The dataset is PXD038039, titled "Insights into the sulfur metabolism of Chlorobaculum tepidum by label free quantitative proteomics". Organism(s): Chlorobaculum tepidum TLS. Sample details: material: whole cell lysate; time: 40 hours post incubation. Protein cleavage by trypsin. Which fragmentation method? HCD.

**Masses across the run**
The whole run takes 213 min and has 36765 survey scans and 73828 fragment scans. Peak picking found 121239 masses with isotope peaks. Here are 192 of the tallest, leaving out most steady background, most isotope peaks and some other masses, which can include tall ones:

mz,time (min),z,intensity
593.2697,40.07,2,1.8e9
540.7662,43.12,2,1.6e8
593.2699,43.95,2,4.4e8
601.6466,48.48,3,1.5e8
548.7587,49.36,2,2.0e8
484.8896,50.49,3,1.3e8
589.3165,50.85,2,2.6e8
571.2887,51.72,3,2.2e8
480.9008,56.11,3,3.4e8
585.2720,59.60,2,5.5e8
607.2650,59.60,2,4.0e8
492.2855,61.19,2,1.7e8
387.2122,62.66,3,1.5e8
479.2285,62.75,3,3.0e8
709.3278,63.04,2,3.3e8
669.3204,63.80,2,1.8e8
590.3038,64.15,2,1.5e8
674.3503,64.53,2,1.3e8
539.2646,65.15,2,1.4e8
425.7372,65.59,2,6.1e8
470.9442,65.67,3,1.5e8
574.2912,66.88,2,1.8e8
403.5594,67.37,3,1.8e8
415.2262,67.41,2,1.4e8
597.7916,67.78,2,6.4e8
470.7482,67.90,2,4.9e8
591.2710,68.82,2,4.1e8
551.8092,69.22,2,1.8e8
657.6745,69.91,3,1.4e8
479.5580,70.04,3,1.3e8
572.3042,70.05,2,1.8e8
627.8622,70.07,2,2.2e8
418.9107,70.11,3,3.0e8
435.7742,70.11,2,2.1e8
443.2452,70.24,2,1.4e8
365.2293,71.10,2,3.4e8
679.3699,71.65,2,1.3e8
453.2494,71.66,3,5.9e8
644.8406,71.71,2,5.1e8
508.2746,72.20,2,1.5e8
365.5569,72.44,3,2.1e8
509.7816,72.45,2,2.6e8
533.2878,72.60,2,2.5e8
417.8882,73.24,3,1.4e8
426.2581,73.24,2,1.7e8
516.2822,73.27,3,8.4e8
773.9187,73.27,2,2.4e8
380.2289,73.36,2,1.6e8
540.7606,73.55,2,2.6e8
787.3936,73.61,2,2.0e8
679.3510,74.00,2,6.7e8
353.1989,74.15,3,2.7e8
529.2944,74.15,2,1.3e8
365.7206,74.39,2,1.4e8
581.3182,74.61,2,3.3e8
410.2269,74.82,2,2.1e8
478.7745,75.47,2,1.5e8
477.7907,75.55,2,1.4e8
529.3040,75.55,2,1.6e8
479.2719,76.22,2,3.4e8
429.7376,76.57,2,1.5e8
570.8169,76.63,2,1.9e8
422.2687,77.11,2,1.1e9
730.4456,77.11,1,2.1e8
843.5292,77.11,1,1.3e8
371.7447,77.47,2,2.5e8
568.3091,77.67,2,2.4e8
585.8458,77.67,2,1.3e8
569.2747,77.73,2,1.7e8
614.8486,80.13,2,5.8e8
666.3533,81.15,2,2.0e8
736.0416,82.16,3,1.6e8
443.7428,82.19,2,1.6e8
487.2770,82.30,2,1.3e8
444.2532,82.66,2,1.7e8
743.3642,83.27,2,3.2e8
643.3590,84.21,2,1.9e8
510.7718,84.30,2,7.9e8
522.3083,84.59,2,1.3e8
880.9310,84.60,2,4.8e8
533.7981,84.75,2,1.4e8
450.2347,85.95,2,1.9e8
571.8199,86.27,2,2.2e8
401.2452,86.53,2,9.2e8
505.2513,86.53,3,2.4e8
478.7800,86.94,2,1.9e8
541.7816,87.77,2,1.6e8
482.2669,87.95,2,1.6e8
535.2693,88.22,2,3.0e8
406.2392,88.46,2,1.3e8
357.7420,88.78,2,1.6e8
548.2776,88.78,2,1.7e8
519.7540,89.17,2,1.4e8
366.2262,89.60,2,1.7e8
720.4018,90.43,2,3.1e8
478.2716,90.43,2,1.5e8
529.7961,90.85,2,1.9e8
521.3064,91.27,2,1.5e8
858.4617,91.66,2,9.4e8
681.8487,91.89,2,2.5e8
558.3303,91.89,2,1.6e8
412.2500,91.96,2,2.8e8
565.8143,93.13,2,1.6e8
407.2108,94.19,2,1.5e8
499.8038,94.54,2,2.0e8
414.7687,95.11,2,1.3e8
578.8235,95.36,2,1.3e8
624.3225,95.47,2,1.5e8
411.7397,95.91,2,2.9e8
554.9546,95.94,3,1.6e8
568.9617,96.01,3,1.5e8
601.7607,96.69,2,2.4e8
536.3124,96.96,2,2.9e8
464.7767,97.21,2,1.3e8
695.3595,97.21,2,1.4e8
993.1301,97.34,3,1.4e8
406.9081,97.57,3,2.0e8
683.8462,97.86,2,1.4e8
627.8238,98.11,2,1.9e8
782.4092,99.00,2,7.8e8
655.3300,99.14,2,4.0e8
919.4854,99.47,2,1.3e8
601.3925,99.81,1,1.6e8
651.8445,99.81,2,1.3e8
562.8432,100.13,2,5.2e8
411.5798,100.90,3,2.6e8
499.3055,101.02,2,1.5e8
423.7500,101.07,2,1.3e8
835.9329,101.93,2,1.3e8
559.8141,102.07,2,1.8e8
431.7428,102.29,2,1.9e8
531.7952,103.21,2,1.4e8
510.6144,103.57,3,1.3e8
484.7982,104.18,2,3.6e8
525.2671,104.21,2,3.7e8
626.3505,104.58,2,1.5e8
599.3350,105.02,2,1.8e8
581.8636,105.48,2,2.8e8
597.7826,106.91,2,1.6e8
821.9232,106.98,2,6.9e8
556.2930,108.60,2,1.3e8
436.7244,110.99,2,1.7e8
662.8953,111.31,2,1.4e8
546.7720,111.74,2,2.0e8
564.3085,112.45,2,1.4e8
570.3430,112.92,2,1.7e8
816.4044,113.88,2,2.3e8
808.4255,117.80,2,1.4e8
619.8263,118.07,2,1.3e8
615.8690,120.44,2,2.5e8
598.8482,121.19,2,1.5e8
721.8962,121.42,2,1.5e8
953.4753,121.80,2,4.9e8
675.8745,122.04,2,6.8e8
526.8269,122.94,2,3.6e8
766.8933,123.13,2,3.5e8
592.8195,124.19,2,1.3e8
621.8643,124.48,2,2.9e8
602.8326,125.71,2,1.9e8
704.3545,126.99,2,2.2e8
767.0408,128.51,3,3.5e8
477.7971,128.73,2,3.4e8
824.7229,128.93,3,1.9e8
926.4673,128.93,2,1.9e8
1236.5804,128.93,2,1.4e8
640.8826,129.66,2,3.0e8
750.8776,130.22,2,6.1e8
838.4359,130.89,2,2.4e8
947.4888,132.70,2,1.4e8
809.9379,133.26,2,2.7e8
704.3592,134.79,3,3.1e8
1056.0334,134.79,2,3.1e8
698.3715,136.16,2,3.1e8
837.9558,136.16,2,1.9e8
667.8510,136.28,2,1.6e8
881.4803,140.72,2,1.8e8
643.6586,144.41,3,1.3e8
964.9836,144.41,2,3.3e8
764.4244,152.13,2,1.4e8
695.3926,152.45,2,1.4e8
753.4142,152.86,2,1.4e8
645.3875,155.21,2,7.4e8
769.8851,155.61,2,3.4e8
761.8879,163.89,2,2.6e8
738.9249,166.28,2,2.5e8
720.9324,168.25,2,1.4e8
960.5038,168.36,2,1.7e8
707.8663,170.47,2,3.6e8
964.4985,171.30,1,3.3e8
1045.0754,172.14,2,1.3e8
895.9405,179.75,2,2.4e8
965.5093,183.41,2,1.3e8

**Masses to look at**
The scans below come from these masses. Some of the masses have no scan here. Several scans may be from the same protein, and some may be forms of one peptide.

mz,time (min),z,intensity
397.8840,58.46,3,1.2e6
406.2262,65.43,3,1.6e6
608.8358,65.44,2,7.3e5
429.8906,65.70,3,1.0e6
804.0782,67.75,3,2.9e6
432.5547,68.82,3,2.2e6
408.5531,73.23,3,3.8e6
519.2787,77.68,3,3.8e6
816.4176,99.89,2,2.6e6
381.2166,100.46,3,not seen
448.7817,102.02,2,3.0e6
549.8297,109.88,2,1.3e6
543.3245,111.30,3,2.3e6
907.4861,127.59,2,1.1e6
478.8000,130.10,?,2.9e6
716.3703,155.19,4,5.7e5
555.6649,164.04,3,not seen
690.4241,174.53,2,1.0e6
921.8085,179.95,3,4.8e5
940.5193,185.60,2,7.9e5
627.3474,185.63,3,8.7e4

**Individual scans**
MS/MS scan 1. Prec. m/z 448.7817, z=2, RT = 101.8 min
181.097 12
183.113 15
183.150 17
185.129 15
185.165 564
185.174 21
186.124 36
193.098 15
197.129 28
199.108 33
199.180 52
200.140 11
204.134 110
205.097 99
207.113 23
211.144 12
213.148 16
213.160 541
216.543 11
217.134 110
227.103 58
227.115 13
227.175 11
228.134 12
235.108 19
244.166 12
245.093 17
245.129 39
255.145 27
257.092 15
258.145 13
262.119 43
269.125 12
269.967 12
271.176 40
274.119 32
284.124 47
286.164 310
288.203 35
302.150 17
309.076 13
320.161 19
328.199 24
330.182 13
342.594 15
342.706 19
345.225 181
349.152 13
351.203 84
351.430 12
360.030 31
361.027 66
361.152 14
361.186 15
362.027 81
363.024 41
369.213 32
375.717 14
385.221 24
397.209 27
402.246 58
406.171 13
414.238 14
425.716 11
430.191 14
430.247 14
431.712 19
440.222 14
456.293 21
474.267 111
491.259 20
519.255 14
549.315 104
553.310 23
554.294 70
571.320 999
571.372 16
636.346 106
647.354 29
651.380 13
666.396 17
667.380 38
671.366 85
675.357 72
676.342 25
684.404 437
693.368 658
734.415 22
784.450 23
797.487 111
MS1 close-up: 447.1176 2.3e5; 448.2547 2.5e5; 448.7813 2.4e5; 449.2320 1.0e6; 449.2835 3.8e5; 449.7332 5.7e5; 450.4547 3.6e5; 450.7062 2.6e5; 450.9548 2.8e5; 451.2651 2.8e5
Ions assigned:
- y2, 288.203
- y3, 345.225
- y4, 474.267
- y5, 571.320
- y5^2, 286.164
- y6, 684.404
- y6^2, 342.706
- y7, 797.487
- b2, 213.160
- y2-NH3, 271.176
- y3-NH3, 328.199
- y5-H2O, 553.310
- y5-NH3, 554.294
- y6-H2O, 666.396
- y6-NH3, 667.380
- a2, 185.165
- internal LP-CO, 183.150
- internal PE-CO, 199.108
- internal LL-CO, 199.180
- internal LP, 211.144
- internal PE, 227.103
- internal LL, 227.175
- internal PEG, 284.124
- internal LPEG, 397.209
Candidates, best first:
- VLLPEGIR (99%)
Source protein: Protein BatD (CT0078, Q8KG90)
Further peaks fit a co-eluting peptide: GFGSFNIR (2+, m/z 449.23): b2 205.097, b3 262.119, b4 349.152, y3 402.246, y4 549.315, y5 636.346, y6 693.368

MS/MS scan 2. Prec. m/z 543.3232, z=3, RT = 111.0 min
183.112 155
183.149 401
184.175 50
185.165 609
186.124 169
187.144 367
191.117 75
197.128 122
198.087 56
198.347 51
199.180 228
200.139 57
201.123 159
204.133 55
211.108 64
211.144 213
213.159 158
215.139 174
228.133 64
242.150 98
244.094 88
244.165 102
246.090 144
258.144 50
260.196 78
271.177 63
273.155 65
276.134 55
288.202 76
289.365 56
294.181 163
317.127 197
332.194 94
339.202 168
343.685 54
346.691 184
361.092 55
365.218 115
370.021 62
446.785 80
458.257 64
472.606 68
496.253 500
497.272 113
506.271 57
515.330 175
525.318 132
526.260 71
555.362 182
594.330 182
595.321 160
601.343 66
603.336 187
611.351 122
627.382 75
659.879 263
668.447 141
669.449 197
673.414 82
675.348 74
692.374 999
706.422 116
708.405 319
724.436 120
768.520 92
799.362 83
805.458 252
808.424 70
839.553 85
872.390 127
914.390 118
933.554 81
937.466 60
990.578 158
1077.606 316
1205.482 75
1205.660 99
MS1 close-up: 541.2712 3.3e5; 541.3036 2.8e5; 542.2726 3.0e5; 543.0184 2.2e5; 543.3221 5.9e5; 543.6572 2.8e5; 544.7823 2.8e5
Ions assigned:
- y4, 496.253
- y5, 595.321
- y6, 692.374
- y6^2, 346.691
- y7, 805.458
- y8, 933.554
- y9, 990.578
- y10, 1077.606
- y11, 1205.660
- y11^2, 603.336
- y12^2, 659.879
- y13^2, 708.405
- y13^3, 472.606
- b2, 213.159
- y6-NH3, 675.348
- y11-H2O^2, 594.330
- a2, 185.165
- internal VT-H2O, 183.112
- internal PL-CO, 183.149
- internal GK, 186.124
- internal VP, 197.128
- internal VT, 201.123
- internal PL, 211.144
- internal LQ, 242.150
- internal VTG, 258.144
- internal SGK, 273.155
- internal PLQ, 339.202
- internal PLQSGK, 611.351
Candidates, best first:
- LVPLQSGKLPVTGYR (99%)
Source protein: Protein BatD (CT0078, Q8KG90)

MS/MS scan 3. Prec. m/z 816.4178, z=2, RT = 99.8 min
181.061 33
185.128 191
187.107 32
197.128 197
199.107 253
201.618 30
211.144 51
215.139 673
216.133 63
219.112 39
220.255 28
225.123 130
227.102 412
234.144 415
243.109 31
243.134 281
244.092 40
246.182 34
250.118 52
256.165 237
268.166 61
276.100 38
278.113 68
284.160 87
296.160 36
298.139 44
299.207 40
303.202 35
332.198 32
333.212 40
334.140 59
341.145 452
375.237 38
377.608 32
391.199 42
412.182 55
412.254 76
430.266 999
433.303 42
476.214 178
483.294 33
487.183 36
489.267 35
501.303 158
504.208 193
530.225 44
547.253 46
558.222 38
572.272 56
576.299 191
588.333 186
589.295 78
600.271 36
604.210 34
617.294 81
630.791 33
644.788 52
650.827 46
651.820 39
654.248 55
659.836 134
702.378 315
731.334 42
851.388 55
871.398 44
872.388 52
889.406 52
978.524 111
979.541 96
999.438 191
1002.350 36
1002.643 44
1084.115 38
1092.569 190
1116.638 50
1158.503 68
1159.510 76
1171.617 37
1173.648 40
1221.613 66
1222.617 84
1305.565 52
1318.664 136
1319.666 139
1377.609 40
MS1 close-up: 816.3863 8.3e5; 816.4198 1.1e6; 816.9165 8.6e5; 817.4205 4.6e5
Ions assigned:
- y2, 234.144
- y3, 333.212
- y4, 430.266
- y5, 501.303
- y6, 588.333
- y7, 702.378
- y9, 978.524
- y10, 1092.569
- y11, 1221.613
- y12, 1318.664
- y12^2, 659.836
- b2, 243.134
- y2-H2O, 216.133
- y4-H2O, 412.254
- y5-H2O, 483.294
- y12-H2O^2, 650.827
- b2-H2O, 225.123
- b3-H2O, 296.160
- a2, 215.139
- internal LA, 185.128
- internal VS, 187.107
- internal PV, 197.128
- internal PE-CO, 199.107
- internal PE, 227.102
- internal EN, 244.092
- internal NY-CO, 250.118
- internal APV, 268.166
- internal NY, 278.113
- internal PVS, 284.160
- internal APE, 298.139
- internal PEN, 341.145
- internal NYI, 391.199
- internal APEN, 412.182
- internal PENY, 504.208
- internal PENYI, 617.294
- internal PENYIN, 731.334
- y11 isotope, 1222.617
- y12 isotope, 1319.666
Candidates, best first:
- ELAPENYINSAPVSK (99%)
Source protein: Protein BatD (CT0078, Q8KG90)

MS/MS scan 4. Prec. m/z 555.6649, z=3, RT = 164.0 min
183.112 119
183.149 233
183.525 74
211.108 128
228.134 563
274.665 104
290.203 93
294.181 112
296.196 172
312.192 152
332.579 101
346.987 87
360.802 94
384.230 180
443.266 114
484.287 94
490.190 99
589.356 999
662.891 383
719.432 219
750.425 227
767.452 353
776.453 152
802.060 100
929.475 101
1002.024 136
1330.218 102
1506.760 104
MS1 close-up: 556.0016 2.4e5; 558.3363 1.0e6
Ions assigned:
- y6, 767.452
- y6^2, 384.230
- y8^2, 484.287
- y10^2, 589.356
- y11^2, 662.891
- y12^2, 719.432
- y13^2, 776.453
- b2, 228.134
- y6-NH3, 750.425
- b2-NH3, 211.108
- internal VPP, 294.181
- internal PIT, 312.192
Candidates, best first:
- LNIFPITVPPLRER (90%)
Source protein: Nitrogen fixation specific regulatory protein nifA (nifA, Q8KC95)

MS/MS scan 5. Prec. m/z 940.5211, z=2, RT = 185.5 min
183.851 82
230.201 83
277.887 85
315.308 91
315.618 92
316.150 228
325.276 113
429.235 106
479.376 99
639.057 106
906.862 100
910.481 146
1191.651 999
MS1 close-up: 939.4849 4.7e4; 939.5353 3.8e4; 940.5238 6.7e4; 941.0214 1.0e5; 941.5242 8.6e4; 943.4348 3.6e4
Ions assigned:
- y8, 910.481
- y11, 1191.651
- b3, 316.150
- b4, 429.235
Candidates, best first:
- TVDLFIPALPLGYTFGR (90%)
Source protein: Phosphatidylglycerol--prolipoprotein diacylglyceryl transferase (lgt, Q8KDG0)

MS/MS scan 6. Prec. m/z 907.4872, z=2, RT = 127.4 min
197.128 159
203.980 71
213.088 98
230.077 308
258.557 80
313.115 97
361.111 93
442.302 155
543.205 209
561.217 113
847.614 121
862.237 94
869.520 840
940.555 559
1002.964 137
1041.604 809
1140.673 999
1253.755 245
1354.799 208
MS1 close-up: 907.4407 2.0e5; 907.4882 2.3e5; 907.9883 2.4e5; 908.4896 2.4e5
Ions assigned:
- y8, 869.520
- y9, 940.555
- y10, 1041.604
- y11, 1140.673
- y12, 1253.755
- y13, 1354.799
- b2, 230.077
- b5, 561.217
- b3-H2O, 313.115
- b5-H2O, 543.205
Candidates, best first:
- NDTETIVTAPTAIIQAR (90%)
Source protein: Protein BatD (CT0078, Q8KG90)

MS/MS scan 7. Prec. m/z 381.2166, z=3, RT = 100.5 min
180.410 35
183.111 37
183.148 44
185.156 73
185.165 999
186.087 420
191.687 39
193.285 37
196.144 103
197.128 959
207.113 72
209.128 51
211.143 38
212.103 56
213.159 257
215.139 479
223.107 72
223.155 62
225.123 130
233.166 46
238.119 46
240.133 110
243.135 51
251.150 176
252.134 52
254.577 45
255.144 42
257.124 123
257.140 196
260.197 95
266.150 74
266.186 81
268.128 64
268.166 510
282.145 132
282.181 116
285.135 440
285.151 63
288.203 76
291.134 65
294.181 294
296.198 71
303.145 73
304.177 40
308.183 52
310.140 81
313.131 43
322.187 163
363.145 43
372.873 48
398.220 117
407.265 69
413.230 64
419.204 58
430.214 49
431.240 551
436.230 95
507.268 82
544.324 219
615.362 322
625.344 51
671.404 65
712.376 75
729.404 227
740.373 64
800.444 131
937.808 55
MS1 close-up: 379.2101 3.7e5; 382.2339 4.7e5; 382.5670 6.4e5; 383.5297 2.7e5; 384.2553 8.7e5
Ions assigned:
- y2, 294.181
- y3, 431.240
- y4, 544.324
- y5, 615.362
- y5^2, 308.183
- y6, 729.404
- y7, 800.444
- b2, 243.135
- y3-H2O, 413.230
- y6-NH3, 712.376
- b2-H2O, 225.123
- a2, 215.139
- internal ANA, 257.124
- internal AIH, 322.187
- internal IHF, 398.220
- internal NAIH, 436.230
Candidates, best first:
- ELVANAIHFK (99%)
Source protein: Nitrogen fixation specific regulatory protein nifA (nifA, Q8KC95)

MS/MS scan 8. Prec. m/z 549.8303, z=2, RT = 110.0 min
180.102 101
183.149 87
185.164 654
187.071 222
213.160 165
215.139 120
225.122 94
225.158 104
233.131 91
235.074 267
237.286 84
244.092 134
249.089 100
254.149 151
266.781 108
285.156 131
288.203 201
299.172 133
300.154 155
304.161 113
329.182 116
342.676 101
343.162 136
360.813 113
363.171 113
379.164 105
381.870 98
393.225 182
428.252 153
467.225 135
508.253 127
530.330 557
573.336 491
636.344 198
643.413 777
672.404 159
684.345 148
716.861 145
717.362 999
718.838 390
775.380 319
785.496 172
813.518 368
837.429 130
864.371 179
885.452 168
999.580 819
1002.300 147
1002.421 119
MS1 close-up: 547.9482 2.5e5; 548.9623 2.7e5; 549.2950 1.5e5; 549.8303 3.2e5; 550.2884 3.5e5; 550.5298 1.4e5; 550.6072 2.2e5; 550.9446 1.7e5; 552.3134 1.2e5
Ions assigned:
- y5, 530.330
- y6, 643.413
- y8, 813.518
- y10, 999.580
- b4, 343.162
- internal GEG, 244.092
- internal GQV, 285.156
- internal IGQ, 299.172
- internal EGI, 300.154
Candidates, best first:
- VGEGIIGQVVK (99%)
Source protein: Nitrogen fixation specific regulatory protein nifA (nifA, Q8KC95)

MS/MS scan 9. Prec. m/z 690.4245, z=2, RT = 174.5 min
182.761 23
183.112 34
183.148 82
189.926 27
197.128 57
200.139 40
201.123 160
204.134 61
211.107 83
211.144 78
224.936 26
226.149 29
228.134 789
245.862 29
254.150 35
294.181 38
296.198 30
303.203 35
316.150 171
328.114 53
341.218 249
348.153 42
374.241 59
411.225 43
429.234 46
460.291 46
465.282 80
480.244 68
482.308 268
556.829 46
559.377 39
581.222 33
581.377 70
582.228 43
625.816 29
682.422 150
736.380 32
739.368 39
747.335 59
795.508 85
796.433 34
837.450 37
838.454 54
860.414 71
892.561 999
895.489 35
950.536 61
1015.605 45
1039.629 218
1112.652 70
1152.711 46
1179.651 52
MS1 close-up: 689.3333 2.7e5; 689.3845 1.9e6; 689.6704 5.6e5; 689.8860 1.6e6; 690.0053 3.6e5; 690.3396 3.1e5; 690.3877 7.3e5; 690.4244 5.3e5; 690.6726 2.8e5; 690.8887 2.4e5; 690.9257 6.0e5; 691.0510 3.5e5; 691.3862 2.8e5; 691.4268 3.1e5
Ions assigned:
- y4, 482.308
- y5, 581.377
- y6, 682.422
- y7, 795.508
- y8, 892.561
- y9, 1039.629
- y10, 1152.711
- b2, 228.134
- b3, 341.218
- y4-NH3, 465.282
- b2-NH3, 211.107
- a2, 200.139
- internal PI-CO, 183.148
- internal VP, 197.128
- internal PI, 211.144
- internal VPP, 294.181
Candidates, best first:
- LNIFPITVPPLR (99%)
Source protein: Nitrogen fixation specific regulatory protein nifA (nifA, Q8KC95)
Further peaks fit a co-eluting peptide: TVDLISVFEAVGK (2+, m/z 689.39): b2 201.123, y2 204.134, y3 303.203, b3 316.150, y4 374.241, b4 429.234

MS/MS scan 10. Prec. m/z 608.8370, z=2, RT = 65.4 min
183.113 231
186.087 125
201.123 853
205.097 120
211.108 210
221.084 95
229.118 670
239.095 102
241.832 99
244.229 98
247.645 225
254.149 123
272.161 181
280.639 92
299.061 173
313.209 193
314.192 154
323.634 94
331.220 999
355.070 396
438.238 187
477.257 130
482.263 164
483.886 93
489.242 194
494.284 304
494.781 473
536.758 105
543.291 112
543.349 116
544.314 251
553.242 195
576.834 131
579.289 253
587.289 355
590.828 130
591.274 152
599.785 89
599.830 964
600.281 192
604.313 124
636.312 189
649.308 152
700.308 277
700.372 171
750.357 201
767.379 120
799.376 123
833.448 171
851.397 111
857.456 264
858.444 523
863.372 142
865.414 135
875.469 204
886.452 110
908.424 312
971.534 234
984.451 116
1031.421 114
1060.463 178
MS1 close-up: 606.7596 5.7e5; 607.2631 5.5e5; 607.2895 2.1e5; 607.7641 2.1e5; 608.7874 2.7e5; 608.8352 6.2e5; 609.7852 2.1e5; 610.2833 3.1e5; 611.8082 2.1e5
Ions assigned:
- y2, 331.220
- y5, 604.313
- y8, 875.469
- y8^2, 438.238
- y9^2, 494.781
- y10^2, 544.314
- b2, 229.118
- b9, 886.452
- y2-H2O, 313.209
- y2-NH3, 314.192
- y5-NH3, 587.289
- y6-NH3, 700.372
- y8-H2O, 857.456
- y8-NH3, 858.444
- y9-NH3, 971.534
- b2-H2O, 211.108
- b5-H2O, 482.263
- a2, 201.123
- precursor-H2O^2, 599.830
- internal IGT-H2O, 254.149
- internal IGT, 272.161
Candidates, best first:
- EVIGTLSADRR (99%)
Source protein: Nitrogen fixation specific regulatory protein nifA (nifA, Q8KC95)

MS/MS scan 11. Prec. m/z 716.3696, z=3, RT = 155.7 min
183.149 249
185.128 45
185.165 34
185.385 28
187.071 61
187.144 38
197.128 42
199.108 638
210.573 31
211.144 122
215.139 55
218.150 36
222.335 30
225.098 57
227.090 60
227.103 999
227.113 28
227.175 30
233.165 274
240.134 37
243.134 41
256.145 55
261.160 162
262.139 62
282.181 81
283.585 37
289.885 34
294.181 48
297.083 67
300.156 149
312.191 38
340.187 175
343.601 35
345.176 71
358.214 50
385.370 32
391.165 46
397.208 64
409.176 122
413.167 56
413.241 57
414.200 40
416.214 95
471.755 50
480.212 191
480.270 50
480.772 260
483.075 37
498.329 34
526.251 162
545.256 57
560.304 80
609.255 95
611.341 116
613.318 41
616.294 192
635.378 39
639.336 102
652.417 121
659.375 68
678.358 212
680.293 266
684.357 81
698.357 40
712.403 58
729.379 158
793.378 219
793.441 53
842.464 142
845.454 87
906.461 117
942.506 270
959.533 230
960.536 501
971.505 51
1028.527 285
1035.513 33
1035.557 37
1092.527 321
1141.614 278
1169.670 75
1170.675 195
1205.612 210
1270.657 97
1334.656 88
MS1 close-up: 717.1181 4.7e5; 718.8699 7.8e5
Ions assigned:
- y5, 560.304
- y6, 659.375
- y7, 845.454
- y8, 942.506
- y8^2, 471.755
- b2, 261.160
- b11, 1205.612
- a2, 233.165
Candidates, best first:
- LFIESTLDNATPWVGQEVK (90%)
Source protein: Protein BatD (CT0078, Q8KG90)
Further peaks fit a co-eluting peptide: FIPIPALPSGVYR (2+, m/z 715.41): b3 358.214, y6 678.358, y9 959.533, y11 1169.670

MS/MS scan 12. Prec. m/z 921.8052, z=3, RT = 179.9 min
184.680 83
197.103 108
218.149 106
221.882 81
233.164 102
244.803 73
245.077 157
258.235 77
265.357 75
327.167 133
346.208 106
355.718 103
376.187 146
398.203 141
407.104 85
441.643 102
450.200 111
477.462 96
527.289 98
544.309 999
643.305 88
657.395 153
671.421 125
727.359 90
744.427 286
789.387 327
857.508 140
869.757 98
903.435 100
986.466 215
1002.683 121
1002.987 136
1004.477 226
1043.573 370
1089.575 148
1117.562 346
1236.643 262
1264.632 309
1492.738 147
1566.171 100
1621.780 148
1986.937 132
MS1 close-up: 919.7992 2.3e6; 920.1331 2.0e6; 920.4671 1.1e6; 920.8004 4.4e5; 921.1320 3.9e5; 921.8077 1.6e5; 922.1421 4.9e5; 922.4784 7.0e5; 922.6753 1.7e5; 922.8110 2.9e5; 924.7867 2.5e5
Ions assigned:
- y2, 218.149
- y3, 346.208
- y5, 544.309
- y6, 657.395
- y7, 744.427
- y8, 857.508
- y10, 1043.573
- b7, 789.387
- b9, 903.435
- b10, 1004.477
- b11, 1117.562
- b12, 1264.632
- b14, 1492.738
- b15, 1621.780
- b2-NH3, 197.103
- b10-H2O, 986.466
- a11, 1089.575
- a12, 1236.643
- internal DE, 245.077
- internal PTQ, 327.167
- internal FLD, 376.187
- internal PTQA, 398.203
Candidates, best first:
- GRFELADGGTLFLDEVGELSLPTQAK (90%)
Source protein: Nitrogen fixation specific regulatory protein nifA (nifA, Q8KC95)

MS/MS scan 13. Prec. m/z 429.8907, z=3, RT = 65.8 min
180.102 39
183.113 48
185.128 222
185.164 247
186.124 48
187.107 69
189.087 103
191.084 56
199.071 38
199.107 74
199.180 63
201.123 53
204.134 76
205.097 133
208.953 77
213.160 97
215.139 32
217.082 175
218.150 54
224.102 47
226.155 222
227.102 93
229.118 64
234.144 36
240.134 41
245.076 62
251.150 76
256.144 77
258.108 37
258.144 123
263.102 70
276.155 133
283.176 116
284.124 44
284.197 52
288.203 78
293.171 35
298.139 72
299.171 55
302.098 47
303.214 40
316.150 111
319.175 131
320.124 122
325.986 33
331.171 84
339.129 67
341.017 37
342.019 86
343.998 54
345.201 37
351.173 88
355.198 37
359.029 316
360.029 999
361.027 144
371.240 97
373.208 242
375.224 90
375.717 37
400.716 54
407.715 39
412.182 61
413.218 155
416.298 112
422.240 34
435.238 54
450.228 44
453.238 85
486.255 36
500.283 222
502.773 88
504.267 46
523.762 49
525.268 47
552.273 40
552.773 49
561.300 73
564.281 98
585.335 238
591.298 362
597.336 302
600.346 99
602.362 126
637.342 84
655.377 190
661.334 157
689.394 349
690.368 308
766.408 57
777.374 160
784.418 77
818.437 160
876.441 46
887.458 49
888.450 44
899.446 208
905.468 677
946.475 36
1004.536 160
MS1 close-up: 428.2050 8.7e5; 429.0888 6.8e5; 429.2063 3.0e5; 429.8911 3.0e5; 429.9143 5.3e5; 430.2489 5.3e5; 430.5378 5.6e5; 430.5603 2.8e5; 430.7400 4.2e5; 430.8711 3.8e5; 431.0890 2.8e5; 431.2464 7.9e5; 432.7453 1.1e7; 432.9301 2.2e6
Ions assigned:
- y2, 276.155
- y3, 373.208
- y3^2, 187.107
- y6, 655.377
- y7, 784.418
- y8, 899.446
- y8^2, 450.228
- y9^2, 523.762
- y10^2, 552.273
- b2, 185.128
- y2-H2O, 258.144
- y3-H2O, 355.198
- y7-H2O, 766.408
- y10^2 isotope, 552.773
Candidates, best first:
- AIGFDEGPKPEK (90%)
Source protein: Cytidine and deoxycytidylate deaminase family protein (CT0994, Q8KDQ1)
Further peaks fit a co-eluting peptide: VAIVSESGEIRK (3+, m/z 429.91): b3 284.197, y2 303.214, y3 416.298, y5 602.362, y6 689.394, y7 818.437, y8 905.468, y9 1004.536

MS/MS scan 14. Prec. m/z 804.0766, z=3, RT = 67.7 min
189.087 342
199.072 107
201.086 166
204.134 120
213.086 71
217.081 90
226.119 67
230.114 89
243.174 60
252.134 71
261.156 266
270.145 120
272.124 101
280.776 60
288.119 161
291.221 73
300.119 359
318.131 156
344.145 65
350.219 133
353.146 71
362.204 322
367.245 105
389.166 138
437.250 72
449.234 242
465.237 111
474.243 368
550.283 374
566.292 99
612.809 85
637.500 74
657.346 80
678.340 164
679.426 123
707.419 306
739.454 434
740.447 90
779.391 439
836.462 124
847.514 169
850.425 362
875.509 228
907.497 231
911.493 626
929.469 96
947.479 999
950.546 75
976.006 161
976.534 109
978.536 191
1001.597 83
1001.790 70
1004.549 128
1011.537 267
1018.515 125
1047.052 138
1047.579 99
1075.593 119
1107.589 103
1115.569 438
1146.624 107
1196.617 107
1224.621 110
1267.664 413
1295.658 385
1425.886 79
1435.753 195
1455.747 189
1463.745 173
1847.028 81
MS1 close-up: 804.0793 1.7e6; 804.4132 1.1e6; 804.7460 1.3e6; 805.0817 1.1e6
Ions assigned:
- y2, 204.134
- y3, 261.156
- y4, 362.204
- y5, 449.234
- y6, 550.283
- y7, 678.340
- y8, 779.391
- y9, 850.425
- y10, 947.479
- y10^2, 474.243
- y11, 1018.515
- y12, 1115.569
- y16, 1455.747
- y19^2, 911.493
- y21^2, 1011.537
- y22^2, 1047.052
- b2, 189.087
- b3, 318.131
- b4, 389.166
- b12, 1224.621
- b12^2, 612.809
- b13, 1295.658
- b15, 1463.745
- y10-H2O, 929.469
- y10-H2O^2, 465.237
- b3-H2O, 300.119
- a13, 1267.664
- a15, 1435.753
- internal SE-H2O, 199.072
- internal EA, 201.086
- internal SE, 217.081
- internal TQ, 230.114
- internal PTA-H2O, 252.134
- internal PTA, 270.145
- internal EAA, 272.124
- internal SEA, 288.119
- internal PIR, 367.245
- internal PAPATQ, 566.292
Candidates, best first:
- TSEAAEPIRPTAAPAPATQTSTGGK (99%)
Source protein: Protein BatD (CT0078, Q8KG90)

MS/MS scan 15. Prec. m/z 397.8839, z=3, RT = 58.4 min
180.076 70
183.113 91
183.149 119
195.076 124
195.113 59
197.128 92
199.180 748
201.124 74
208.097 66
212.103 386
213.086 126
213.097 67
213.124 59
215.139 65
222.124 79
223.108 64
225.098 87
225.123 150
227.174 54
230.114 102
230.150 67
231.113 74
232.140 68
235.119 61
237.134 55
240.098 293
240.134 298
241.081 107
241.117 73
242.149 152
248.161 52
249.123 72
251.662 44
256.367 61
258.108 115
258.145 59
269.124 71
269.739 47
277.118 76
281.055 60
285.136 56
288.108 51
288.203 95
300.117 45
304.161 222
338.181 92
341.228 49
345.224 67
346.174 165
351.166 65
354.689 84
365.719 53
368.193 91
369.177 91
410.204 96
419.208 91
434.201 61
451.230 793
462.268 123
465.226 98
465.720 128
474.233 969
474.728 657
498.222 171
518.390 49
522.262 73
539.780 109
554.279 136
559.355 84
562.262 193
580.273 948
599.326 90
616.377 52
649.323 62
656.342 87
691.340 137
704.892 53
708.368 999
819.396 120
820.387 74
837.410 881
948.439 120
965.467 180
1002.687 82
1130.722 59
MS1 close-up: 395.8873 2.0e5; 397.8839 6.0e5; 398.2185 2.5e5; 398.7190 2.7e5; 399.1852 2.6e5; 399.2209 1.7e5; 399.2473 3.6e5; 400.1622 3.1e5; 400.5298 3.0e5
Ions assigned:
- y2, 304.161
- y3, 451.230
- y4, 580.273
- y5, 708.368
- y5^2, 354.689
- y6, 837.410
- y6^2, 419.208
- y7, 965.467
- y8^2, 539.780
- b2, 227.174
- y3-NH3, 434.201
- y4-H2O, 562.262
- y5-NH3, 691.340
- y5-NH3^2, 346.174
- y6-H2O, 819.396
- y6-NH3, 820.387
- y6-H2O^2, 410.204
- y7-NH3, 948.439
- y7-H2O^2, 474.233
- y7-NH3^2, 474.728
- a2, 199.180
- internal QE-CO, 230.114
- internal EK-CO, 230.150
- internal QE-H2O, 240.098
- internal EK-H2O, 240.134
- internal IQ, 242.149
- internal EF-CO, 249.123
- internal QE, 258.108
- internal EK, 258.145
- internal EF, 277.118
Candidates, best first:
- IIQEKEFER (99%)
Source protein: Nitrogen fixation specific regulatory protein nifA (nifA, Q8KC95)

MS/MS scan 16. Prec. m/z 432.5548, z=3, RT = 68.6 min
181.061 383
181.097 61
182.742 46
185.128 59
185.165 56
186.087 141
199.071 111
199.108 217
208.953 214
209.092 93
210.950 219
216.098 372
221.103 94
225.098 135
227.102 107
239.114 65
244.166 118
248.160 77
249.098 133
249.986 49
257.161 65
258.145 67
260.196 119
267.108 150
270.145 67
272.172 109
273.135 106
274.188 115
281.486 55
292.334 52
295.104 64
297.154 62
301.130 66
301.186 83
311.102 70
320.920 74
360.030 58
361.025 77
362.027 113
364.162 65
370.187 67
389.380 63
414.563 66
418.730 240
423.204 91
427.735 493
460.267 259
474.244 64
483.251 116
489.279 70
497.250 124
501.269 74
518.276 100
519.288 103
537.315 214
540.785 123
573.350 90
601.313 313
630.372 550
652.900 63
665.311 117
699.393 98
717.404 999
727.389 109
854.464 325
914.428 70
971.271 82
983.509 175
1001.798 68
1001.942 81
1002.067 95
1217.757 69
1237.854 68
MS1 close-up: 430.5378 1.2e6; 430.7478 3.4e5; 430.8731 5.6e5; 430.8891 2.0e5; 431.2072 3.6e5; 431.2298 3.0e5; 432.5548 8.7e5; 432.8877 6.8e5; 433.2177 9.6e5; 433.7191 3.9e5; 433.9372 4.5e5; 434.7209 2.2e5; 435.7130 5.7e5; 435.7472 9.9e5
Ions assigned:
- y2, 274.188
- y3, 460.267
- y4, 573.350
- y5, 630.372
- y6, 717.404
- y7, 854.464
- y7^2, 427.735
- y8, 983.509
- y9^2, 540.785
- b2, 216.098
- y2-NH3, 257.161
- y6-H2O, 699.393
- y7-H2O^2, 418.730
- y8-H2O^2, 483.251
- b2-NH3, 199.071
- internal PE-CO, 199.108
- internal PE-H2O, 209.092
- internal HS, 225.098
- internal PE, 227.102
- internal EH-CO, 239.114
- internal EH-H2O, 249.098
- internal SGI, 258.145
- internal EH, 267.108
- internal PEH, 364.162
Candidates, best first:
- SQPEHSGIWVR (99%)
Source protein: Protein BatD (CT0078, Q8KG90)

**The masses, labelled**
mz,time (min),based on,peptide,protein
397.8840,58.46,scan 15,IIQEKEFER,nifA
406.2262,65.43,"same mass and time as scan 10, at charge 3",EVIGTLSADRR,nifA
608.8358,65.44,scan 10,EVIGTLSADRR,nifA
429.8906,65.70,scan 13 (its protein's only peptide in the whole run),AIGFDEGPKPEK,Cytidine and deoxycytidylate deaminase family protein (Q8KDQ1) (rests on one peptide)
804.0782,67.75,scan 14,TSEAAEPIRPTAAPAPATQTSTGGK,Protein BatD (Q8KG90)
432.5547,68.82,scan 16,SQPEHSGIWVR,Protein BatD (Q8KG90)
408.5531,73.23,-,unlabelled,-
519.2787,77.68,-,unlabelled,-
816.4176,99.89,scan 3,ELAPENYINSAPVSK,Protein BatD (Q8KG90)
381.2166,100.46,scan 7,ELVANAIHFK,nifA
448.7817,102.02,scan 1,VLLPEGIR,Protein BatD (Q8KG90)
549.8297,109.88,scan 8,VGEGIIGQVVK,nifA
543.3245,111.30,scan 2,LVPLQSGKLPVTGYR,Protein BatD (Q8KG90)
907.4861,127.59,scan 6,NDTETIVTAPTAIIQAR,Protein BatD (Q8KG90)
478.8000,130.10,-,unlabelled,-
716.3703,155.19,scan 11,LFIESTLDNATPWVGQEVK,Protein BatD (Q8KG90)
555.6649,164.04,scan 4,LNIFPITVPPLRER,nifA
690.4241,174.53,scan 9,LNIFPITVPPLR,nifA
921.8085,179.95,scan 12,GRFELADGGTLFLDEVGELSLPTQAK,nifA
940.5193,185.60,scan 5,TVDLFIPALPLGYTFGR,lgt
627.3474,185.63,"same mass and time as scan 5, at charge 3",TVDLFIPALPLGYTFGR,lgt

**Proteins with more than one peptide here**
- Scans 1, 2, 3, 6, 11, 14 and 16: 7 peptides of Protein BatD (CT0078, Q8KG90). These scans cover residues 31-49, 67-92, 107-121, 138-154, 208-215 and 344-368 of its 453 residues.
- Scans 4, 7, 8, 9, 10, 12 and 15: 7 peptides of Nitrogen fixation specific regulatory protein nifA (nifA, Q8KC95). These scans cover residues 80-90, 133-143, 263-272, 314-339, 343-351 and 389-402 of its 540 residues.